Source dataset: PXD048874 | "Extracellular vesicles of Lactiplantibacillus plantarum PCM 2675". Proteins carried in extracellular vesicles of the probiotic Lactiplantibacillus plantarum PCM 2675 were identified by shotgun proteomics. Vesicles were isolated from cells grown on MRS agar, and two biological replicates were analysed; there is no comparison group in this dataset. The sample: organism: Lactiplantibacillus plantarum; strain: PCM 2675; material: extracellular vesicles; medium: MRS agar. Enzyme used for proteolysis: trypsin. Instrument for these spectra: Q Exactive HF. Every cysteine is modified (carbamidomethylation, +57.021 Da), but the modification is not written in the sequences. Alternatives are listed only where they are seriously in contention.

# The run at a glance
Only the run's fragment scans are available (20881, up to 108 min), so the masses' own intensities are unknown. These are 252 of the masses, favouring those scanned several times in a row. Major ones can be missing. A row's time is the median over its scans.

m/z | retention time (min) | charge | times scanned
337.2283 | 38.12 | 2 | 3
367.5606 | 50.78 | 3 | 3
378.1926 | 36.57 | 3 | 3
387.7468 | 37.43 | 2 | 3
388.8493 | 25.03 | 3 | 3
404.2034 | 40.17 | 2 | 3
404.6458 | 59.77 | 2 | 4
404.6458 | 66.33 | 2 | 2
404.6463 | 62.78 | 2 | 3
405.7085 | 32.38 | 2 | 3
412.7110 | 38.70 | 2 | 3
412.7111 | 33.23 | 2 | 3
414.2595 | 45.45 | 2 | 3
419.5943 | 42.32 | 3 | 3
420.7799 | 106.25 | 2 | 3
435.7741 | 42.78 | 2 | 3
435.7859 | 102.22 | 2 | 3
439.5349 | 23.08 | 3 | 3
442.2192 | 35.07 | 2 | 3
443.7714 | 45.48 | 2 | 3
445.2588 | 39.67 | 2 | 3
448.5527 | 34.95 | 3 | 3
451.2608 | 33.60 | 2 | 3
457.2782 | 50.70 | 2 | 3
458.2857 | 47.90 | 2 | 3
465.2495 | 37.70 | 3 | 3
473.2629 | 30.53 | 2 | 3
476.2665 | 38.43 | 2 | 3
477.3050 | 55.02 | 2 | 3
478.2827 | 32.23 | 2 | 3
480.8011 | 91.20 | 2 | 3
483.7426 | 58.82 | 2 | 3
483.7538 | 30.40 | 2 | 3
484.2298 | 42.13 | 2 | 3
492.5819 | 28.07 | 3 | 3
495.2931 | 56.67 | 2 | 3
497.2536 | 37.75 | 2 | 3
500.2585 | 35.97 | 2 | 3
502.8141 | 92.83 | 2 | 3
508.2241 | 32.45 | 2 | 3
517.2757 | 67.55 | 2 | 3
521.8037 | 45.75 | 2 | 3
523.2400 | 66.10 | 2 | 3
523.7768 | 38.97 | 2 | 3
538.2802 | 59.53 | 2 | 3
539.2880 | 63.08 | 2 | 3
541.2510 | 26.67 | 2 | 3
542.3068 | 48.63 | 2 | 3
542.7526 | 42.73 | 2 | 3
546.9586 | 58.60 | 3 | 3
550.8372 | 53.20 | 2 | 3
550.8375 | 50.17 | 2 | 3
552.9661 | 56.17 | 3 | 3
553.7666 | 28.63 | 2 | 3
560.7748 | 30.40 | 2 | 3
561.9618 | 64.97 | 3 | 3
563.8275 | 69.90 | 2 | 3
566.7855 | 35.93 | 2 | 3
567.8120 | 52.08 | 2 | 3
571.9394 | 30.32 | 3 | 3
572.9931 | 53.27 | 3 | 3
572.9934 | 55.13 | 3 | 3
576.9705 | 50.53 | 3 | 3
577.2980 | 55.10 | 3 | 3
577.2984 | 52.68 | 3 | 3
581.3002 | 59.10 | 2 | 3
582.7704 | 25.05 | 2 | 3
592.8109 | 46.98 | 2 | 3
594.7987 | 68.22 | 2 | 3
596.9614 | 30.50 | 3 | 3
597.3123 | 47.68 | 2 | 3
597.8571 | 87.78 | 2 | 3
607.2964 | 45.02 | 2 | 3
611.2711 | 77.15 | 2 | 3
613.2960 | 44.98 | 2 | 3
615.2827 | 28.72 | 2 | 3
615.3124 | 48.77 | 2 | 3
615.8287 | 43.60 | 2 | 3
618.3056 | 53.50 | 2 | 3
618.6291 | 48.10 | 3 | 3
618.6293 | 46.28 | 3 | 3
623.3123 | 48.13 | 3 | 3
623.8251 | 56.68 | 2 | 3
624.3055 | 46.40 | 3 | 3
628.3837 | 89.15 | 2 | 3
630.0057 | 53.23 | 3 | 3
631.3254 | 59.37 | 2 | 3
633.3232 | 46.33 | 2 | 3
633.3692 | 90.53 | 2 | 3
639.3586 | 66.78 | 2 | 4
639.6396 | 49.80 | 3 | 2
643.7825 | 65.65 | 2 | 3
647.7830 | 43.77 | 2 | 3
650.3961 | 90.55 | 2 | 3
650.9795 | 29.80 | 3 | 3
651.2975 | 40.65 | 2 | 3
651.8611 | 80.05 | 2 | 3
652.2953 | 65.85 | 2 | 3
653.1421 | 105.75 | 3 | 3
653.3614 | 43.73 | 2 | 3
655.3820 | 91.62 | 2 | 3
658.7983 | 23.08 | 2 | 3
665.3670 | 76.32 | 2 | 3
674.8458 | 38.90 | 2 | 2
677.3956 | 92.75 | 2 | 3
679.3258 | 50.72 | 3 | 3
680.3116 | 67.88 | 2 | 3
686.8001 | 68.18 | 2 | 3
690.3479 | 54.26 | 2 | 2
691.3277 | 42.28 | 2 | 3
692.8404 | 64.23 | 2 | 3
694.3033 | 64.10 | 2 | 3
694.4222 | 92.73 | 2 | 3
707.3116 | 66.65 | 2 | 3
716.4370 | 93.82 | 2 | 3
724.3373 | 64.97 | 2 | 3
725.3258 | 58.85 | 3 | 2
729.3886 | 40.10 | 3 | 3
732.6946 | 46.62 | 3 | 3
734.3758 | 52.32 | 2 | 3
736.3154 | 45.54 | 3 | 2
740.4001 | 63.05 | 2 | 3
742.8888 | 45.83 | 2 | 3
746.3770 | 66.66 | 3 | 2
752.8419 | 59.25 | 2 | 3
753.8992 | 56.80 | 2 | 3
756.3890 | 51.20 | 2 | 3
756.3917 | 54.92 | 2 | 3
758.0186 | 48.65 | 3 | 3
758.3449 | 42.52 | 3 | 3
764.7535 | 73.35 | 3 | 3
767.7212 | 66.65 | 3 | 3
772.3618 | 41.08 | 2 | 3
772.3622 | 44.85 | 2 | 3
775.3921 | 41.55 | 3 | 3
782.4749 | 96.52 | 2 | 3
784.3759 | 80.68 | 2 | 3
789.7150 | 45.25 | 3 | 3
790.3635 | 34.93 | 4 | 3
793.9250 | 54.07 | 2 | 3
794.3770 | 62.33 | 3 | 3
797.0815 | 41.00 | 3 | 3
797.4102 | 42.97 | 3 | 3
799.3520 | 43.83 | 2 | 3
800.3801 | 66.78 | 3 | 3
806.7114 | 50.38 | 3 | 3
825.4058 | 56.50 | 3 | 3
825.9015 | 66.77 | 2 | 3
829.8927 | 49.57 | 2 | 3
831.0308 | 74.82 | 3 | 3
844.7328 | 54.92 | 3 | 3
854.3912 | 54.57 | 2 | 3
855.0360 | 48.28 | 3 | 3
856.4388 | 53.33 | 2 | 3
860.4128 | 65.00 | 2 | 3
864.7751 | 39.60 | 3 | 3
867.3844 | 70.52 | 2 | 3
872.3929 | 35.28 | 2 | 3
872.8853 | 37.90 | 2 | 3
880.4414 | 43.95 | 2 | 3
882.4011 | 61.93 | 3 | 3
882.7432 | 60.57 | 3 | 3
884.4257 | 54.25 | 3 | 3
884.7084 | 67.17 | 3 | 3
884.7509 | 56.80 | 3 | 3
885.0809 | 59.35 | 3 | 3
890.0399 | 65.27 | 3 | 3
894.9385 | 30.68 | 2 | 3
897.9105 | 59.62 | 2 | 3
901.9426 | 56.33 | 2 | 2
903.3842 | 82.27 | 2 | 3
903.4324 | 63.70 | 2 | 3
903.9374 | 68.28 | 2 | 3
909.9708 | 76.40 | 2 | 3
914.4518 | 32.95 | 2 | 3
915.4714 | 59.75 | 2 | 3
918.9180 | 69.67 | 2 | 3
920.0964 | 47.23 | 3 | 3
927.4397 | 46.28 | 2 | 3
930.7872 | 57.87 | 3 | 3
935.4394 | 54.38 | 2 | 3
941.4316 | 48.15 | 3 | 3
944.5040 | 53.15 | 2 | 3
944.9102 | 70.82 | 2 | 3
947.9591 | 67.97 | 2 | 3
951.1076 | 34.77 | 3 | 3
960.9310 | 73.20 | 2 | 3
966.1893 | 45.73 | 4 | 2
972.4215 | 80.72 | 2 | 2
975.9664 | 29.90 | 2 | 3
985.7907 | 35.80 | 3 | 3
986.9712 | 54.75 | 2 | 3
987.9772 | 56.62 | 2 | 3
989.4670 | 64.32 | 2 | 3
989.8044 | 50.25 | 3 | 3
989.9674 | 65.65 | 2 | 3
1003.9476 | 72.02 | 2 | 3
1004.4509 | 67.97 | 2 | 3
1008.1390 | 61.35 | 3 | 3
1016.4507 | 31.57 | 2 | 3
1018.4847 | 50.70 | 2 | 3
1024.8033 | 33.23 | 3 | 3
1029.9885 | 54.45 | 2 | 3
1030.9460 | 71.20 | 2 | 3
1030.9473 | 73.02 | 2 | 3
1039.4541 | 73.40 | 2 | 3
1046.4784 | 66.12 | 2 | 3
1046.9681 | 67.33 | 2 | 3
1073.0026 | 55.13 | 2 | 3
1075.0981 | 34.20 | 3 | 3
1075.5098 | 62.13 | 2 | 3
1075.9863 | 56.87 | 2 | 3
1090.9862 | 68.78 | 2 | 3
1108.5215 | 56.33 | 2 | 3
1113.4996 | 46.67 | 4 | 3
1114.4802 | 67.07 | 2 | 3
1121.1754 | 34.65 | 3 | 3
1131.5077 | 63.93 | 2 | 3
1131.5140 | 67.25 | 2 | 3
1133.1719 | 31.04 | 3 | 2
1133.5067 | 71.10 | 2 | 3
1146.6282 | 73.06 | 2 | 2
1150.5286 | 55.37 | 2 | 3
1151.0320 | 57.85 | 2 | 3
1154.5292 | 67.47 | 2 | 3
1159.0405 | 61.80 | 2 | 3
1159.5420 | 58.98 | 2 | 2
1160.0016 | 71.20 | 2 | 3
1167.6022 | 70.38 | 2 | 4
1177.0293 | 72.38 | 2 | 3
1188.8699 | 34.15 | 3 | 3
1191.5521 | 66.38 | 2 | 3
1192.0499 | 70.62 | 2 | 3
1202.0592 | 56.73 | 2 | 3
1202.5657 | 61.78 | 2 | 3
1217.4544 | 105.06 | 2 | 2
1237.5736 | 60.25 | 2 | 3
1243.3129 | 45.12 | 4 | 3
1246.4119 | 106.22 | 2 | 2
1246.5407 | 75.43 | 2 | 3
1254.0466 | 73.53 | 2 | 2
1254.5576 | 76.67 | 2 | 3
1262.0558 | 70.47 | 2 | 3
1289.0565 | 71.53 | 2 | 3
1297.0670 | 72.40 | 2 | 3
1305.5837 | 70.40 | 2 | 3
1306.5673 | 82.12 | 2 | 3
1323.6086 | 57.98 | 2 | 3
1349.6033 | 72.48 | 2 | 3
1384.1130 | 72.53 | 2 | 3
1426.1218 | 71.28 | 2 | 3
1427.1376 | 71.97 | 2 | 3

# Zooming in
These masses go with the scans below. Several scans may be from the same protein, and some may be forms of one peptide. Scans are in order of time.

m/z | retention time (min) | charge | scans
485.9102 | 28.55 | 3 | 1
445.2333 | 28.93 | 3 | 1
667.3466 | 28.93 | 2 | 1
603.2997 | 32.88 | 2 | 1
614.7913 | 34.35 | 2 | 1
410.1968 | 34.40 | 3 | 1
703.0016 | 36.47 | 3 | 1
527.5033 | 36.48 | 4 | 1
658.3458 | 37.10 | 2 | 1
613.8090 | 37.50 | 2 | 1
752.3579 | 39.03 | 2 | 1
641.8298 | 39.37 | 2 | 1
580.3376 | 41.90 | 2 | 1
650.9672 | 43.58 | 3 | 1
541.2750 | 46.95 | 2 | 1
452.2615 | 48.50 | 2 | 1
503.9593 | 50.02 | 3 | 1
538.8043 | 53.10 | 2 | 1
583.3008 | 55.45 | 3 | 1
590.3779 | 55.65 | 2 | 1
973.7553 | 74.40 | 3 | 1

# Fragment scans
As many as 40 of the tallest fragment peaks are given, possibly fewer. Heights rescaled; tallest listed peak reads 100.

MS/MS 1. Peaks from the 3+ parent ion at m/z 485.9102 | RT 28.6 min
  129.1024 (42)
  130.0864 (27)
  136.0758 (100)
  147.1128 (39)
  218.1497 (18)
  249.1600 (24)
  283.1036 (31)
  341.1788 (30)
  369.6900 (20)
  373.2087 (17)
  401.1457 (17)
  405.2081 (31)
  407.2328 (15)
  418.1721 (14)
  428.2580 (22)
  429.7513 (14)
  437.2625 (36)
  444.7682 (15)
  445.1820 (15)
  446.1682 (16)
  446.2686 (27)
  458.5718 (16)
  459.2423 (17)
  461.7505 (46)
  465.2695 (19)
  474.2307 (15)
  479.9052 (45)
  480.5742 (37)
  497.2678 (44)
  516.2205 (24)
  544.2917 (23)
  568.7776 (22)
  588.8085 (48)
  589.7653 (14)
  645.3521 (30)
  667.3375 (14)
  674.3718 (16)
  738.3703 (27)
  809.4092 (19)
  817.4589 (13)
Peptide: QGNYALAGHHM[Oxidation]IK (firm)
Assignments: [(129.1024, "y1-H2O"), (130.0864, "y1-NH3"), (136.0758, "imm(Y)"), (147.1128, "y1"), (283.1036, "b3-NH3"), (341.1788, "y5++"), (369.6900, "y6++"), (373.2087, "y7-CH4SO++"), (405.2081, "y7++"), (407.2328, "y3"), (429.7513, "y8-CH4SO++"), (445.1820, "b4-H2O"), (446.1682, "b4-NH3"), (461.7505, "y8++"), (465.2695, "y9-CH4SO++"), (479.9052, "precursor-H2O+++"), (497.2678, "y9++"), (516.2205, "b5-H2O"), (544.2917, "y4"), (589.7653, "b11-H2O++"), (674.3718, "y6-CH4SO"), (738.3703, "y6"), (809.4092, "y7")]

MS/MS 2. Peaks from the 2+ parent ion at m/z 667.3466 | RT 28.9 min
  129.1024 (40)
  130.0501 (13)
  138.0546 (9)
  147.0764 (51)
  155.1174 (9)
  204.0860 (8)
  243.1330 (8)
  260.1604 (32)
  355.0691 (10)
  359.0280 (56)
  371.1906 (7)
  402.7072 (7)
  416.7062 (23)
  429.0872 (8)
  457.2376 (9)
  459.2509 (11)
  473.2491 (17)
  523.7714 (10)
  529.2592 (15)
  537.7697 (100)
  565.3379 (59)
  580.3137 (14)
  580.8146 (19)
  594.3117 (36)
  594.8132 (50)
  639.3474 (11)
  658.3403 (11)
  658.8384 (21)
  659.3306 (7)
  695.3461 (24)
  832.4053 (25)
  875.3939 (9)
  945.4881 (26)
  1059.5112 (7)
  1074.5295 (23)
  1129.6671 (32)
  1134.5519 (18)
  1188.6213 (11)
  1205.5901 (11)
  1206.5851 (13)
Peptide: KAAADTHHIEIQ (firm)
Assignments: [(130.0501, "y1-NH3"), (147.0764, "y1"), (243.1330, "y2-NH3"), (260.1604, "y2"), (371.1906, "y3-H2O"), (416.7062, "b8++"), (457.2376, "b5"), (473.2491, "b9++"), (529.2592, "b10-NH3++"), (537.7697, "b10++"), (594.3117, "b11++"), (594.8132, "b11++ isotope"), (639.3474, "y5"), (658.3403, "precursor-H2O++"), (658.8384, "precursor-NH3++"), (695.3461, "b7"), (832.4053, "b8"), (945.4881, "b9"), (1074.5295, "b10"), (1134.5519, "y10"), (1205.5901, "y11"), (1206.5851, "y11 isotope")]

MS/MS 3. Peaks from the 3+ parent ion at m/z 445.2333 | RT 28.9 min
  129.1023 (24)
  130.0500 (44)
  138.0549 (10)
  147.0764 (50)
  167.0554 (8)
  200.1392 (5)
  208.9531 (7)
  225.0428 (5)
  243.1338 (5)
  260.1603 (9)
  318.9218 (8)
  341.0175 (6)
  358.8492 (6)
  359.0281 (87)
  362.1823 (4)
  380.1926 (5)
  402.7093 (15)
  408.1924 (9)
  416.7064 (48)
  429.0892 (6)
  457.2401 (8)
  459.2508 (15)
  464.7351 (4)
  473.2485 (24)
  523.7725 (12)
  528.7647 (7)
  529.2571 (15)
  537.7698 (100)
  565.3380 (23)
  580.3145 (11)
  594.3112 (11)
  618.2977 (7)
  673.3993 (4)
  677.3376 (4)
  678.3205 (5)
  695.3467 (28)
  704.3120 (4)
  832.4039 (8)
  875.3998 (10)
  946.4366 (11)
Same neutral mass as scan 2, at another charge and at about the same time. Shared peaks include scan 2's b7, b8, b8++, b9++, b10++, b11++, y1 and y2.
Peptide: KAAADTHHIEIQ (firm)
Assignments: [(130.0500, "y1-NH3"), (147.0764, "y1"), (200.1392, "b2"), (243.1338, "y2-NH3"), (260.1603, "y2"), (380.1926, "y6-NH3++"), (408.1924, "b8-NH3++"), (416.7064, "b8++"), (457.2401, "b5"), (464.7351, "b9-NH3++"), (473.2485, "b9++"), (528.7647, "b10-H2O++"), (529.2571, "b10-NH3++"), (537.7698, "b10++"), (594.3112, "b11++"), (677.3376, "b7-H2O"), (678.3205, "b7-NH3"), (695.3467, "b7"), (832.4039, "b8")]

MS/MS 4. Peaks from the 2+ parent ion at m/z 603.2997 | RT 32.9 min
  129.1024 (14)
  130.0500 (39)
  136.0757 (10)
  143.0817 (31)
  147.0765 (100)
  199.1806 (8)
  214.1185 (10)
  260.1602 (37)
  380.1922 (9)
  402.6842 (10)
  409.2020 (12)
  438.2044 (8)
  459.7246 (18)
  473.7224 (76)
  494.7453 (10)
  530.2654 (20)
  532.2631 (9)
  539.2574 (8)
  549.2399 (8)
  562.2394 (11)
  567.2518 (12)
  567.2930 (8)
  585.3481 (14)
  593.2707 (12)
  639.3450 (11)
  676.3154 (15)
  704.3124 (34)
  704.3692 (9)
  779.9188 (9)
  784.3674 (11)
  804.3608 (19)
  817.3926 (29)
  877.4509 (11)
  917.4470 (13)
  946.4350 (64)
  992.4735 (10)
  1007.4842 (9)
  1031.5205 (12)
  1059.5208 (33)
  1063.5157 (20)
Against scan 3, this peptide measures about 128.09 Da lighter. The peaks in common include that scan's y1 and y2. Shifted by that mass, divided by the ion's charge: that scan's b7 to 567.2518 (b6 here), b8 to 704.3124 (b7 here), b9++ to 409.2020 (b8++ here), b10++ to 473.7224 (b9++ here), b11++ to 530.2654 (b10++ here).
Peptide: AAADTHHIEIQ (firm)
Assignments: [(130.0500, "y1-NH3"), (143.0817, "b2"), (147.0765, "y1"), (214.1185, "b3"), (260.1602, "y2"), (380.1922, "y6-NH3++"), (409.2020, "b8++"), (473.7224, "b9++"), (530.2654, "b10++"), (532.2631, "y9++"), (539.2574, "a6"), (549.2399, "b6-H2O"), (567.2518, "b6"), (639.3450, "y5"), (676.3154, "a7"), (704.3124, "b7"), (817.3926, "b8"), (877.4509, "y7"), (946.4350, "b9"), (992.4735, "y8"), (1031.5205, "a10"), (1059.5208, "b10"), (1063.5157, "y9")]

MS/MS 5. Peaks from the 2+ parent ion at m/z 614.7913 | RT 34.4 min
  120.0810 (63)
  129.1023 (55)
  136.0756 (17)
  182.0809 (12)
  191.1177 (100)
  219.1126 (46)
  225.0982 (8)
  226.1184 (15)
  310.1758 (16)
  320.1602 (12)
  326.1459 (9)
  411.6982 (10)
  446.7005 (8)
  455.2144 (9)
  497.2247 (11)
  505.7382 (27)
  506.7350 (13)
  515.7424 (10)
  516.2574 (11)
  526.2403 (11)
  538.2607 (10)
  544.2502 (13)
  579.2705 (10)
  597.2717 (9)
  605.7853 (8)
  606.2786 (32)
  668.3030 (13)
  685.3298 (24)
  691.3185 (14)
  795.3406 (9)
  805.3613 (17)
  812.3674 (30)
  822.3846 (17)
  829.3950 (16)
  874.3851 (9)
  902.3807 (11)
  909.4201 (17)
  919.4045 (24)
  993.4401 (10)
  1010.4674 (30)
Peptide: AFTSHFNNKY (firm)
Assignments: [(120.0810, "imm(F)"), (136.0756, "imm(Y)"), (182.0809, "y1"), (191.1177, "a2"), (219.1126, "b2"), (225.0982, "internal SH"), (310.1758, "y2"), (320.1602, "b3"), (326.1459, "internal TSH"), (411.6982, "y6++"), (446.7005, "y7-NH3++"), (455.2144, "y7++"), (497.2247, "y8-NH3++"), (505.7382, "y8++"), (515.7424, "b9-NH3++"), (516.2574, "a5"), (526.2403, "b5-H2O"), (538.2607, "y4"), (544.2502, "b5"), (579.2705, "y9++"), (605.7853, "precursor-H2O++"), (606.2786, "precursor-NH3++"), (668.3030, "y5-NH3"), (685.3298, "y5"), (691.3185, "b6"), (805.3613, "b7"), (822.3846, "y6"), (902.3807, "b8-NH3"), (909.4201, "y7"), (919.4045, "b8"), (993.4401, "y8-NH3"), (1010.4674, "y8")]

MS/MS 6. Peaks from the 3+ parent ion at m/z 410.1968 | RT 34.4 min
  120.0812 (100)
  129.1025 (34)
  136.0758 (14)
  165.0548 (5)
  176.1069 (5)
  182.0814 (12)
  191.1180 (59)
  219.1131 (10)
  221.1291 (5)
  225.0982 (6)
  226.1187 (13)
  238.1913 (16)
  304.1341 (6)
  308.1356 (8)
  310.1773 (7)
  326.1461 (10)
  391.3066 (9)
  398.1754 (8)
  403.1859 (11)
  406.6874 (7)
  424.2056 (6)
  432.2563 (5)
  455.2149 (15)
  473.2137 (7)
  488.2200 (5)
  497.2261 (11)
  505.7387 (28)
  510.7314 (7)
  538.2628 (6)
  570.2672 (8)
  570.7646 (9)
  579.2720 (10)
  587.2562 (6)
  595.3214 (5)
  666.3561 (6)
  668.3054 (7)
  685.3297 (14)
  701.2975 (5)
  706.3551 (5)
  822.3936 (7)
Same neutral mass as scan 5, in a different charge state and at about the same time. Shared peaks include that scan's y1, y2, y4, y5, y6, y7++, y8++ and y9++.
Peptide: AFTSHFNNKY (firm)
Assignments: [(120.0812, "imm(F)"), (136.0758, "imm(Y)"), (182.0814, "y1"), (191.1180, "a2"), (219.1131, "b2"), (225.0982, "internal SH"), (308.1356, "internal TSH-H2O"), (310.1773, "y2"), (326.1461, "internal TSH"), (403.1859, "b7++"), (455.2149, "y7++"), (473.2137, "internal FTSH"), (497.2261, "y8-NH3++"), (505.7387, "y8++"), (538.2628, "y4"), (570.2672, "y9-H2O++"), (570.7646, "y9-NH3++"), (579.2720, "y9++"), (668.3054, "y5-NH3"), (685.3297, "y5"), (822.3936, "y6")]

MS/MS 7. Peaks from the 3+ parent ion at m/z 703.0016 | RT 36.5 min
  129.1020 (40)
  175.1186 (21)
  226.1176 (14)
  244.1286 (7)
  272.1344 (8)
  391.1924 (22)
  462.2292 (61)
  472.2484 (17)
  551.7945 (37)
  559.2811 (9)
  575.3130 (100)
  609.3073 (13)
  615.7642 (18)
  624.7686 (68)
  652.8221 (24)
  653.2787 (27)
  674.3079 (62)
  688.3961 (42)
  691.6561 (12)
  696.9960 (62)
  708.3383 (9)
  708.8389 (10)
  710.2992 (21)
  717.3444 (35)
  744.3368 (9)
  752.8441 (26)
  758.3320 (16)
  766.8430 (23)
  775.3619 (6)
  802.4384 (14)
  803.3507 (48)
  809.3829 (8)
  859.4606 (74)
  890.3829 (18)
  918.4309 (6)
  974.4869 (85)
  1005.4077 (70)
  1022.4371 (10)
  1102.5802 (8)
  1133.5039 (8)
Peptide: RDSISDESDKDGNIIASER (firm)
Assignments: [(175.1186, "y1"), (244.1286, "internal DK"), (272.1344, "b2"), (391.1924, "y3"), (462.2292, "y4"), (472.2484, "b4"), (551.7945, "y10++"), (559.2811, "b5"), (575.3130, "y5"), (609.3073, "y11++"), (615.7642, "b11-H2O++"), (624.7686, "b11++"), (652.8221, "y12++"), (653.2787, "b12++"), (674.3079, "b6"), (688.3961, "y6"), (696.9960, "precursor-H2O+++"), (708.3383, "y13-H2O++"), (708.8389, "y13-H2O++ isotope"), (710.2992, "b13++"), (717.3444, "y13++"), (758.3320, "b14-NH3++"), (766.8430, "b14++"), (802.4384, "y7"), (803.3507, "b7"), (859.4606, "y8"), (890.3829, "b8"), (918.4309, "y17++"), (974.4869, "y9"), (1005.4077, "b9"), (1102.5802, "y10"), (1133.5039, "b10")]

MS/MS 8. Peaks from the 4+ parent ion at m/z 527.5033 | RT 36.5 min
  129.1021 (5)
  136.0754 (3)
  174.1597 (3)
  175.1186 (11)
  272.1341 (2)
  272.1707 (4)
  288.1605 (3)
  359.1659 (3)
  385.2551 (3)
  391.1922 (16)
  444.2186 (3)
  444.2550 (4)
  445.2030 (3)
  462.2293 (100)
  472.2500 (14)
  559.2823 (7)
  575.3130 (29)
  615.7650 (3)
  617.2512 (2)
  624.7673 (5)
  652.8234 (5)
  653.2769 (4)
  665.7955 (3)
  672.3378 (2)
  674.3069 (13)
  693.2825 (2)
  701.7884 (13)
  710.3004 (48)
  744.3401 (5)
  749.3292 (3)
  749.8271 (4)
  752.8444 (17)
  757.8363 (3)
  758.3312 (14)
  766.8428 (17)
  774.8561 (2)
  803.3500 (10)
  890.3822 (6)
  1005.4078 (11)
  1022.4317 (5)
Same neutral mass as scan 7, at another charge and at about the same time. The peaks in common include scan 7's b12++, b13++, b14++, y1, y3, y4, y5 and y12++.
Peptide: RDSISDESDKDGNIIASER (firm)
Assignments: [(175.1186, "y1"), (272.1341, "b2"), (288.1605, "y5++"), (359.1659, "b3"), (391.1922, "y3"), (444.2186, "y4-H2O"), (444.2550, "a4"), (445.2030, "y4-NH3"), (462.2293, "y4"), (472.2500, "b4"), (559.2823, "b5"), (575.3130, "y5"), (615.7650, "b11-H2O++"), (624.7673, "b11++"), (652.8234, "y12++"), (653.2769, "b12++"), (674.3069, "b6"), (701.7884, "b13-NH3++"), (710.3004, "b13++"), (757.8363, "b14-H2O++"), (758.3312, "b14-NH3++"), (766.8428, "b14++"), (774.8561, "y14++"), (803.3500, "b7"), (890.3822, "b8"), (1005.4078, "b9")]

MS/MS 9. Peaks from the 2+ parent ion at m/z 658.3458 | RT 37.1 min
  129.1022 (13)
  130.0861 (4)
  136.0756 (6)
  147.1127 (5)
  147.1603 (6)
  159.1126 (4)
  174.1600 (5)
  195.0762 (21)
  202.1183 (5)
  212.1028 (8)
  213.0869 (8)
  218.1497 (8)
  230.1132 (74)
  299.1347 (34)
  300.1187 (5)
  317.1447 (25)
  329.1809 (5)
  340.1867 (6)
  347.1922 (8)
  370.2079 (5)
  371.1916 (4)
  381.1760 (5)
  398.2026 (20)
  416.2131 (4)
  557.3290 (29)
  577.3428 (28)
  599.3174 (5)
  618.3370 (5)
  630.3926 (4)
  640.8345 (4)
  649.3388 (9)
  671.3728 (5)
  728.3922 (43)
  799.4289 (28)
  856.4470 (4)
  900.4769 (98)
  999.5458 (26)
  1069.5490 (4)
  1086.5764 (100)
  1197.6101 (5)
Peptide: TQSVTAGNPIEAK (firm)
Assignments: [(129.1022, "y1-H2O"), (130.0861, "y1-NH3"), (147.1127, "y1"), (202.1183, "a2"), (212.1028, "b2-H2O"), (213.0869, "b2-NH3"), (218.1497, "y2"), (230.1132, "b2"), (299.1347, "b3-H2O"), (300.1187, "b3-NH3"), (317.1447, "b3"), (329.1809, "y3-H2O"), (340.1867, "internal PIE"), (347.1922, "y3"), (398.2026, "b4-H2O"), (416.2131, "b4"), (557.3290, "y5"), (649.3388, "precursor-H2O++"), (671.3728, "y6"), (728.3922, "y7"), (799.4289, "y8"), (900.4769, "y9"), (999.5458, "y10"), (1069.5490, "y11-NH3"), (1086.5764, "y11"), (1197.6101, "y12-NH3")]

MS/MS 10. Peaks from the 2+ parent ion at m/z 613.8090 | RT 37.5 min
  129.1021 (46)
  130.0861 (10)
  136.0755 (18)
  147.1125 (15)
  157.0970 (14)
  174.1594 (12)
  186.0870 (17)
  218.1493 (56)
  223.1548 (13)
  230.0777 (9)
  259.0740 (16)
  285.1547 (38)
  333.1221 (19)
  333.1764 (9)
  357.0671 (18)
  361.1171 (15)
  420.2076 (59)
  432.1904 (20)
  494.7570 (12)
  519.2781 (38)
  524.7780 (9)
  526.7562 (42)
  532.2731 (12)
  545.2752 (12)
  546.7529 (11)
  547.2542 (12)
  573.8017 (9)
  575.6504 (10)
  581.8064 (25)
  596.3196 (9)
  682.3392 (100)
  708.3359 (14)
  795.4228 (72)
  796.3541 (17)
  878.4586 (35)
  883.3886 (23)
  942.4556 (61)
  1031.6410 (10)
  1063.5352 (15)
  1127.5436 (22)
Peptide: VGQM[Oxidation]IYVSDAK (firm)
Assignments: [(129.1021, "a2"), (130.0861, "y1-NH3"), (136.0755, "imm(Y)"), (147.1125, "y1"), (157.0970, "b2"), (186.0870, "internal GQ"), (218.1493, "y2"), (285.1547, "b3"), (333.1221, "internal GQM[Oxidation]"), (333.1764, "y3"), (420.2076, "y4"), (432.1904, "b4"), (519.2781, "y5"), (526.7562, "y9-H2O++"), (545.2752, "b5"), (581.8064, "precursor-CH4SO++"), (682.3392, "y6"), (708.3359, "b6"), (795.4228, "y7"), (878.4586, "y8-CH4SO"), (942.4556, "y8"), (1063.5352, "y10-CH4SO"), (1127.5436, "y10")]

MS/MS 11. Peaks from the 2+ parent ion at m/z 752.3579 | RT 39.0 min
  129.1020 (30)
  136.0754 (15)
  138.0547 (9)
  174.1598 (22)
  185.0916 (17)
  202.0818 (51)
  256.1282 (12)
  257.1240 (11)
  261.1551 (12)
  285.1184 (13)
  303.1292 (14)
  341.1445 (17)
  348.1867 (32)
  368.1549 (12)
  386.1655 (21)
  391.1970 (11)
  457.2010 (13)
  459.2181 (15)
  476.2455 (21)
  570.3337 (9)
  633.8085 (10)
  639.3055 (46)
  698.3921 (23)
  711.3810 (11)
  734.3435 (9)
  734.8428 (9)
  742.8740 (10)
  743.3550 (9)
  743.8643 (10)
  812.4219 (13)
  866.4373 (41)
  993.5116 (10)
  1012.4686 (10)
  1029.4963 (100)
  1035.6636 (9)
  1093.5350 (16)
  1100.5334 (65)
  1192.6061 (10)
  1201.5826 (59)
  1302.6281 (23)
Peptide: SNTTAYNLYQSNK (firm)
Assignments: [(129.1020, "y1-H2O"), (136.0754, "imm(Y)"), (202.0818, "b2"), (261.1551, "y2"), (285.1184, "b3-H2O"), (303.1292, "b3"), (348.1867, "y3"), (386.1655, "b4-H2O"), (391.1970, "internal YNL"), (457.2010, "b5-H2O"), (459.2181, "y4-NH3"), (476.2455, "y4"), (639.3055, "y5"), (743.3550, "precursor-H2O++"), (866.4373, "y7"), (1012.4686, "y8-NH3"), (1029.4963, "y8"), (1100.5334, "y9"), (1201.5826, "y10"), (1302.6281, "y11")]

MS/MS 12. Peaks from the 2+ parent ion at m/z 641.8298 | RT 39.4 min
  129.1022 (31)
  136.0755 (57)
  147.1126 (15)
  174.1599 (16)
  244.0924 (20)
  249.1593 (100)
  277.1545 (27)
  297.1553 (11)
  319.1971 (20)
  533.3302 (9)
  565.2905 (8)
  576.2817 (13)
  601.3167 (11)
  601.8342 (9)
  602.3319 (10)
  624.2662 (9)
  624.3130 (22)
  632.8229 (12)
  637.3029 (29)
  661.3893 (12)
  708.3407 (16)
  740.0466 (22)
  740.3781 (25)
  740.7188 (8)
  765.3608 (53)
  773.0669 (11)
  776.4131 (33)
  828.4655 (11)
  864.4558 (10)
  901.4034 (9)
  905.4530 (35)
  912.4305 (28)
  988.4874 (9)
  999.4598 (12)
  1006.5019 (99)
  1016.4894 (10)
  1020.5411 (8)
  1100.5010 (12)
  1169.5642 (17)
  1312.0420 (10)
Peptide: LYTEDQTITAK (firm)
Assignments: [(129.1022, "y1-H2O"), (136.0755, "imm(Y)"), (147.1126, "y1"), (244.0924, "internal DQ"), (249.1593, "a2"), (277.1545, "b2"), (319.1971, "y3"), (533.3302, "y5"), (576.2817, "y10-H2O++"), (632.8229, "precursor-H2O++"), (661.3893, "y6"), (776.4131, "y7"), (905.4530, "y8"), (988.4874, "y9-H2O"), (1006.5019, "y9"), (1169.5642, "y10")]

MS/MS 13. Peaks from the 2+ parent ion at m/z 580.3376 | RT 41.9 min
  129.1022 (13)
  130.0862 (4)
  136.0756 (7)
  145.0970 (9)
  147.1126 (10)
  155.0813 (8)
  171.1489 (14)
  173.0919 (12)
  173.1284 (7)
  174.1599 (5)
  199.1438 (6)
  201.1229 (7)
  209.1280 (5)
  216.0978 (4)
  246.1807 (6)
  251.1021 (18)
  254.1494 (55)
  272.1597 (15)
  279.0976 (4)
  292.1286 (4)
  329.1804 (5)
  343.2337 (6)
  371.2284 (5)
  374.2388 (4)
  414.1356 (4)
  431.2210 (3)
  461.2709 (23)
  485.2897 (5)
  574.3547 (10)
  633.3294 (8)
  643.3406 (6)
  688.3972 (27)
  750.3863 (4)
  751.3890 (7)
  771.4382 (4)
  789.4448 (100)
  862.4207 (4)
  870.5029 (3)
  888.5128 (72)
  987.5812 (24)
Peptide: ATVVTNLSQVK (firm)
Assignments: [(129.1022, "y1-H2O"), (130.0862, "y1-NH3"), (145.0970, "a2"), (147.1126, "y1"), (155.0813, "b2-H2O"), (171.1489, "internal VV-CO"), (173.0919, "b2"), (173.1284, "internal TV-CO"), (199.1438, "internal VV"), (201.1229, "internal TV"), (216.0978, "internal TN"), (246.1807, "y2"), (254.1494, "b3-H2O"), (272.1597, "b3"), (329.1804, "internal TNL"), (343.2337, "a4"), (371.2284, "b4"), (374.2388, "y3"), (461.2709, "y4"), (485.2897, "y9-H2O++"), (574.3547, "y5"), (688.3972, "y6"), (771.4382, "y7-H2O"), (789.4448, "y7"), (870.5029, "y8-H2O"), (888.5128, "y8"), (987.5812, "y9")]

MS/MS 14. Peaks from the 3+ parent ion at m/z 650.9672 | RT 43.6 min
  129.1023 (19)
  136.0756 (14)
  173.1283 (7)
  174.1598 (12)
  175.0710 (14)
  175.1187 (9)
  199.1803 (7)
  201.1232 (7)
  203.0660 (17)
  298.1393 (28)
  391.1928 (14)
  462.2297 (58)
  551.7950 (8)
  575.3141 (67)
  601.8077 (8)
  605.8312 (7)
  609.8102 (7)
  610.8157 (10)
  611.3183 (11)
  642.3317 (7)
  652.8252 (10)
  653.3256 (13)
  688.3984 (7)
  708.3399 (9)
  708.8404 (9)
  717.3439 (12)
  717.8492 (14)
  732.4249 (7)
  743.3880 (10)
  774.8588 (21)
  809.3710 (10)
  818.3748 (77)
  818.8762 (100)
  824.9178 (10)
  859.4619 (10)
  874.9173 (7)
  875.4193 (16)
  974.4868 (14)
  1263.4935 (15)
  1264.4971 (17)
Against scan 7, the neutral mass is about 156.10 Da lighter. Shared peaks include that scan's y4, y5, y6, y8, y9, y10++, y12++ and y13++.
Peptide: DSISDESDKDGNIIASER (firm)
Assignments: [(173.1283, "internal SI-CO"), (175.0710, "a2"), (175.1187, "y1"), (201.1232, "internal SI"), (203.0660, "b2"), (298.1393, "b3-H2O"), (391.1928, "y3"), (462.2297, "y4"), (551.7950, "y10++"), (575.3141, "y5"), (652.8252, "y12++"), (653.3256, "y12++ isotope"), (688.3984, "y6"), (708.3399, "y13-H2O++"), (708.8404, "y13-H2O++ isotope"), (717.3439, "y13++"), (717.8492, "y13++ isotope"), (774.8588, "y14++"), (809.3710, "y15-H2O++"), (818.3748, "y15++"), (818.8762, "y15++ isotope"), (859.4619, "y8"), (874.9173, "y16++"), (974.4868, "y9"), (1263.4935, "b12"), (1264.4971, "b12 isotope")]

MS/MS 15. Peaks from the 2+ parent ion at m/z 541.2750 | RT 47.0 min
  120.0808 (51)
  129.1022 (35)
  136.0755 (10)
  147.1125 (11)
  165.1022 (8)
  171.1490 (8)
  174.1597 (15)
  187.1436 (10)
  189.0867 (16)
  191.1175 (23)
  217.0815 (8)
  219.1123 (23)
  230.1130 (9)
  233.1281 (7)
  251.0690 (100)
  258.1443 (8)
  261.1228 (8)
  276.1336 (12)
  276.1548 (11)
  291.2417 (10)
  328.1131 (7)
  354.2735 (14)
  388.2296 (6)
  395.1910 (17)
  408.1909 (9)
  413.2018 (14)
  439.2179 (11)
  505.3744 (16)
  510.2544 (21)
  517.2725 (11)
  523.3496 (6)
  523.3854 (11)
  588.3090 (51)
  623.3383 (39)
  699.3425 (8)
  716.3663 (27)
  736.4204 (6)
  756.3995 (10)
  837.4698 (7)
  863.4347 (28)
Peptide: EDTILAYEK (firm)
Assignments: [(129.1022, "y1-H2O"), (136.0755, "imm(Y)"), (147.1125, "y1"), (217.0815, "a2"), (258.1443, "y2-H2O"), (276.1548, "y2"), (328.1131, "b3-H2O"), (439.2179, "y3"), (510.2544, "y4"), (623.3383, "y5"), (736.4204, "y6"), (837.4698, "y7")]

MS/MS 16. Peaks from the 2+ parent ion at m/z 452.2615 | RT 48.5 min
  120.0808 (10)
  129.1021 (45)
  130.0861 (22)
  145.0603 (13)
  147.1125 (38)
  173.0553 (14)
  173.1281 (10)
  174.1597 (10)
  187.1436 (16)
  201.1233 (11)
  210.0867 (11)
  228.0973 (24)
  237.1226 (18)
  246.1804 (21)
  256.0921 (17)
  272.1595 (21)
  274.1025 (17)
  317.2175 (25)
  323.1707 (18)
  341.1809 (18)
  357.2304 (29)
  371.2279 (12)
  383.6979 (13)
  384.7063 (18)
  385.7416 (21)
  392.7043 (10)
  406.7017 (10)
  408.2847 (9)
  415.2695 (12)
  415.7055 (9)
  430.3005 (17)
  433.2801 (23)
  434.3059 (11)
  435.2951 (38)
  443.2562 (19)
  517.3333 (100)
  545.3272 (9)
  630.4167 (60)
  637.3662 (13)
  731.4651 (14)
Peptide: DGTLSIAVK (firm)
Assignments: [(129.1021, "y1-H2O"), (130.0861, "y1-NH3"), (145.0603, "a2"), (147.1125, "y1"), (173.0553, "b2"), (173.1281, "internal LS-CO"), (201.1233, "internal LS"), (246.1804, "y2"), (256.0921, "b3-H2O"), (272.1595, "internal GTL"), (274.1025, "b3"), (317.2175, "y3"), (357.2304, "y7-H2O++"), (371.2279, "internal SIAV"), (385.7416, "y8-H2O++"), (430.3005, "y4"), (443.2562, "precursor-H2O++"), (517.3333, "y5"), (630.4167, "y6"), (731.4651, "y7")]

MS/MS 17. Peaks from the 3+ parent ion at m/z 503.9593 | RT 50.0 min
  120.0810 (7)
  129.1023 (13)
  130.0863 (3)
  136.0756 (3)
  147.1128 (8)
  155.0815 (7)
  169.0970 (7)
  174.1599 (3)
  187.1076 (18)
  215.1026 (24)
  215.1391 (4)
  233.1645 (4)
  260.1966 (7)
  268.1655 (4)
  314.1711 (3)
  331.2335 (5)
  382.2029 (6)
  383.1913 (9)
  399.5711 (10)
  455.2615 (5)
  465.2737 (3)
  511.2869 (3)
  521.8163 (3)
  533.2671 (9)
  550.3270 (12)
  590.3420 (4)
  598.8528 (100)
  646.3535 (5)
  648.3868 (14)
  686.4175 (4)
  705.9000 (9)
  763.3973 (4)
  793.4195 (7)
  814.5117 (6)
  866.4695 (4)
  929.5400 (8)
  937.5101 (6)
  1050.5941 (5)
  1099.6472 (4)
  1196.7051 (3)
Peptide: VDVPGIDKQNIALK (firm)
Assignments: [(129.1023, "y1-H2O"), (130.0863, "y1-NH3"), (147.1128, "y1"), (155.0815, "internal PG"), (187.1076, "a2"), (215.1026, "b2"), (260.1966, "y2"), (268.1655, "internal PGI"), (314.1711, "b3"), (331.2335, "y3"), (383.1913, "internal PGID"), (399.5711, "y11+++"), (465.2737, "y8++"), (511.2869, "internal PGIDK"), (521.8163, "y9++"), (550.3270, "y10++"), (590.3420, "y11-NH3++"), (598.8528, "y11++"), (648.3868, "y12++"), (686.4175, "y6"), (705.9000, "y13++"), (814.5117, "y7"), (929.5400, "y8"), (1099.6472, "y10"), (1196.7051, "y11")]

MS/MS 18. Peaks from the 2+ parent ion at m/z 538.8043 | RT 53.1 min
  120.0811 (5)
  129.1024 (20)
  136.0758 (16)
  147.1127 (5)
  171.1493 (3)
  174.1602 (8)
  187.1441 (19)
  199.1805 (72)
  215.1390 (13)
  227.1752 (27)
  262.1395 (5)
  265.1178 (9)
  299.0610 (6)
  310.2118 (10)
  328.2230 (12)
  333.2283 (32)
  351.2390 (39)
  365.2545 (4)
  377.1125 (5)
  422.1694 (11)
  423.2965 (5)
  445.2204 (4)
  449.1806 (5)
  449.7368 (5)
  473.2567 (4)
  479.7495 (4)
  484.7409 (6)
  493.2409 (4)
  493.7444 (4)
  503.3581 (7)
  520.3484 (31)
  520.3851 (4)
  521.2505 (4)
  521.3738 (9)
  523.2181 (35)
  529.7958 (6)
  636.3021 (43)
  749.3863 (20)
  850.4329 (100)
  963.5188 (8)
Peptide: LITLITCDK (firm)
Assignments: [(129.1024, "y1-H2O"), (147.1127, "y1"), (187.1441, "internal IT-CO"), (199.1805, "a2"), (215.1390, "internal IT"), (227.1752, "b2"), (262.1395, "y2"), (310.2118, "b3-H2O"), (328.2230, "b3"), (377.1125, "internal TCD"), (422.1694, "y3"), (423.2965, "b4-H2O"), (473.2567, "y8-H2O++"), (523.2181, "y4"), (529.7958, "precursor-H2O++"), (636.3021, "y5"), (749.3863, "y6"), (850.4329, "y7"), (963.5188, "y8")]

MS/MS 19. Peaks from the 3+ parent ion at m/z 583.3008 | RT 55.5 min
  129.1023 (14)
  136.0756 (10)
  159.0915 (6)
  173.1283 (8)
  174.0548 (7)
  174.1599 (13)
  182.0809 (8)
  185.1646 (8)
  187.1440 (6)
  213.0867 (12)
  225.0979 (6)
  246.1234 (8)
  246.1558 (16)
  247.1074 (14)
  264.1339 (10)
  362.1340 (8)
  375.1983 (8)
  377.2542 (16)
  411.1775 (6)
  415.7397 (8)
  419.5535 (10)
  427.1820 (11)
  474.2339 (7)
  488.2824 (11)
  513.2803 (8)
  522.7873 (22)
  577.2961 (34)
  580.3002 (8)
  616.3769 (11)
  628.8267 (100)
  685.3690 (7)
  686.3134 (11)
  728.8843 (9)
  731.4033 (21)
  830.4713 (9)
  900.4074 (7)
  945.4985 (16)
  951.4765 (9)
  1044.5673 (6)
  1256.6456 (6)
Peptide: QYSLPDVDVDKIEAR (firm)
Assignments: [(136.0756, "imm(Y)"), (213.0867, "internal PD"), (246.1558, "y2"), (264.1339, "a2"), (362.1340, "b3-NH3"), (375.1983, "y3"), (415.7397, "y7++"), (427.1820, "internal PDVD"), (474.2339, "b4-H2O"), (488.2824, "y4"), (522.7873, "y9++"), (577.2961, "precursor-H2O+++"), (580.3002, "y10++"), (616.3769, "y5"), (628.8267, "y11++"), (685.3690, "y12++"), (686.3134, "b6-H2O"), (728.8843, "y13++"), (731.4033, "y6"), (830.4713, "y7"), (900.4074, "b8-H2O"), (945.4985, "y8"), (1044.5673, "y9"), (1256.6456, "y11")]

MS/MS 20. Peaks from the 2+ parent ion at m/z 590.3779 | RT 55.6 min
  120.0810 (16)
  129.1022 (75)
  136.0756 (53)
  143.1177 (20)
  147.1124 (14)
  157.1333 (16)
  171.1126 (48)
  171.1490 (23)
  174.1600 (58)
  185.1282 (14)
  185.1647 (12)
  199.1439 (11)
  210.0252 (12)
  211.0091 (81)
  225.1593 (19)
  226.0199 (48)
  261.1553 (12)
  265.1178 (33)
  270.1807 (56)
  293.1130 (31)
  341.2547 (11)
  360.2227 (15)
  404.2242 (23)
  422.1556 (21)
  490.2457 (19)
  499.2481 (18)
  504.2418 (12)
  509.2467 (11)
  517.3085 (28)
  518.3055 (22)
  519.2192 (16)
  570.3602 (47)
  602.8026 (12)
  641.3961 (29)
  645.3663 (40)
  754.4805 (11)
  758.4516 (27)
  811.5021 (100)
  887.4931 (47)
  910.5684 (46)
Peptide: VAVVGIAPIVNK (firm)
Assignments: [(129.1022, "y1-H2O"), (143.1177, "a2"), (147.1124, "y1"), (171.1126, "b2"), (261.1553, "y2"), (270.1807, "b3"), (360.2227, "y3"), (570.3602, "y5"), (641.3961, "y6"), (754.4805, "y7"), (811.5021, "y8"), (910.5684, "y9")]

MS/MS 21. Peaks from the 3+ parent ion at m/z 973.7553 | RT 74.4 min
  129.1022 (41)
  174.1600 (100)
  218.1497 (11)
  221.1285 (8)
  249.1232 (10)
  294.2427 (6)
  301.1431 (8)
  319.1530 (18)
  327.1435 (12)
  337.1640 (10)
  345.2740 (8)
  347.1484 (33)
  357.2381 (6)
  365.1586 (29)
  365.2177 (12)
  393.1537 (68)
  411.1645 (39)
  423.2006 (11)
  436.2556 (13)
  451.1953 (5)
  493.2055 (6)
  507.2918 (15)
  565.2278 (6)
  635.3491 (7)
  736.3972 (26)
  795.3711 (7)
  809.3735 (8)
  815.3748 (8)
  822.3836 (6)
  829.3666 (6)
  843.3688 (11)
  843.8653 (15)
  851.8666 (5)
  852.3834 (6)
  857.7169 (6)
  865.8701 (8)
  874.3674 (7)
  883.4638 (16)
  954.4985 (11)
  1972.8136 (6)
Peptide: no peptide assigned

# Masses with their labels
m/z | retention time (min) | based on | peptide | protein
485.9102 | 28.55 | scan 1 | QGNYALAGHHM[Oxidation]IK | Class A sortase (A0ABX5D4Y2)
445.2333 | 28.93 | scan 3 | KAAADTHHIEIQ | Hsp20/alpha crystallin family protein (A0A162EDM2)
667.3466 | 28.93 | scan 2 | KAAADTHHIEIQ | Hsp20/alpha crystallin family protein (A0A162EDM2)
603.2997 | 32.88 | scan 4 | AAADTHHIEIQ | Hsp20/alpha crystallin family protein (A0A162EDM2)
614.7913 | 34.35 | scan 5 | AFTSHFNNKY | Class A sortase (A0ABX5D4Y2)
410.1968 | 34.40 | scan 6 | AFTSHFNNKY | Class A sortase (A0ABX5D4Y2)
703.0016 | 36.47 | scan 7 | RDSISDESDKDGNIIASER | Hsp20/alpha crystallin family protein (A0A162EDM2)
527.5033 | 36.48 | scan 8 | RDSISDESDKDGNIIASER | Hsp20/alpha crystallin family protein (A0A162EDM2)
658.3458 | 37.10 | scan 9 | TQSVTAGNPIEAK | Penicillin-binding protein (A0AB37RJA7)
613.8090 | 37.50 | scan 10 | VGQM[Oxidation]IYVSDAK | Class A sortase (A0ABX5D4Y2)
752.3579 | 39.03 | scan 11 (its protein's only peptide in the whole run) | SNTTAYNLYQSNK | Peptide ABC transporter substrate-binding protein (A0AAX6LGJ6) (rests on one peptide)
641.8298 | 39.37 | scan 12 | LYTEDQTITAK | Penicillin-binding protein (A0AB37RJA7)
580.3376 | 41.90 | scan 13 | ATVVTNLSQVK | Uncharacterized protein (A0A0G9FBH5)
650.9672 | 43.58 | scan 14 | DSISDESDKDGNIIASER | Hsp20/alpha crystallin family protein (A0A162EDM2)
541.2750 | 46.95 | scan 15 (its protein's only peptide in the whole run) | EDTILAYEK | Exonuclease SbcC (A0AAW8W1E6) (rests on one peptide)
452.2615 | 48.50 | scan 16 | DGTLSIAVK | Hsp20/alpha crystallin family protein (A0A162EDM2)
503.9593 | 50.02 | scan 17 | VDVPGIDKQNIALK | Hsp20/alpha crystallin family protein (A0A162EDM2)
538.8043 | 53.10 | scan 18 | LITLITCDK | Class A sortase (A0ABX5D4Y2)
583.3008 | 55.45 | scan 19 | QYSLPDVDVDKIEAR | Hsp20/alpha crystallin family protein (A0A162EDM2)
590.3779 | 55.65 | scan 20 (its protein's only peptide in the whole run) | VAVVGIAPIVNK | Phosphate-binding protein (A0A165DXE2) (rests on one peptide)
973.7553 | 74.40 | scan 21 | unknown | -

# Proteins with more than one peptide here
- Scans 1, 5, 6, 10 and 18: 4 peptides of Class A sortase (C6Y08_00260, A0ABX5D4Y2, Lactiplantibacillus pentosus). These scans cover residues 124-136, 150-160, 189-197 and 225-234 of its 234 residues.
- Scans 2, 3, 4, 7, 8, 14, 16, 17 and 19: 7 peptides of Hsp20/alpha crystallin family protein (JH395_13730, A0A162EDM2, Lactiplantibacillus plantarum). These scans cover residues 58-71, 74-101, 109-123 and 136-147 of its 147 residues.
- Scans 9 and 12: 2 peptides of Penicillin-binding protein (D6U17_11280, A0AB37RJA7, Lactiplantibacillus pentosus). These scans cover residues 61-71 and 693-705 of its 713 residues.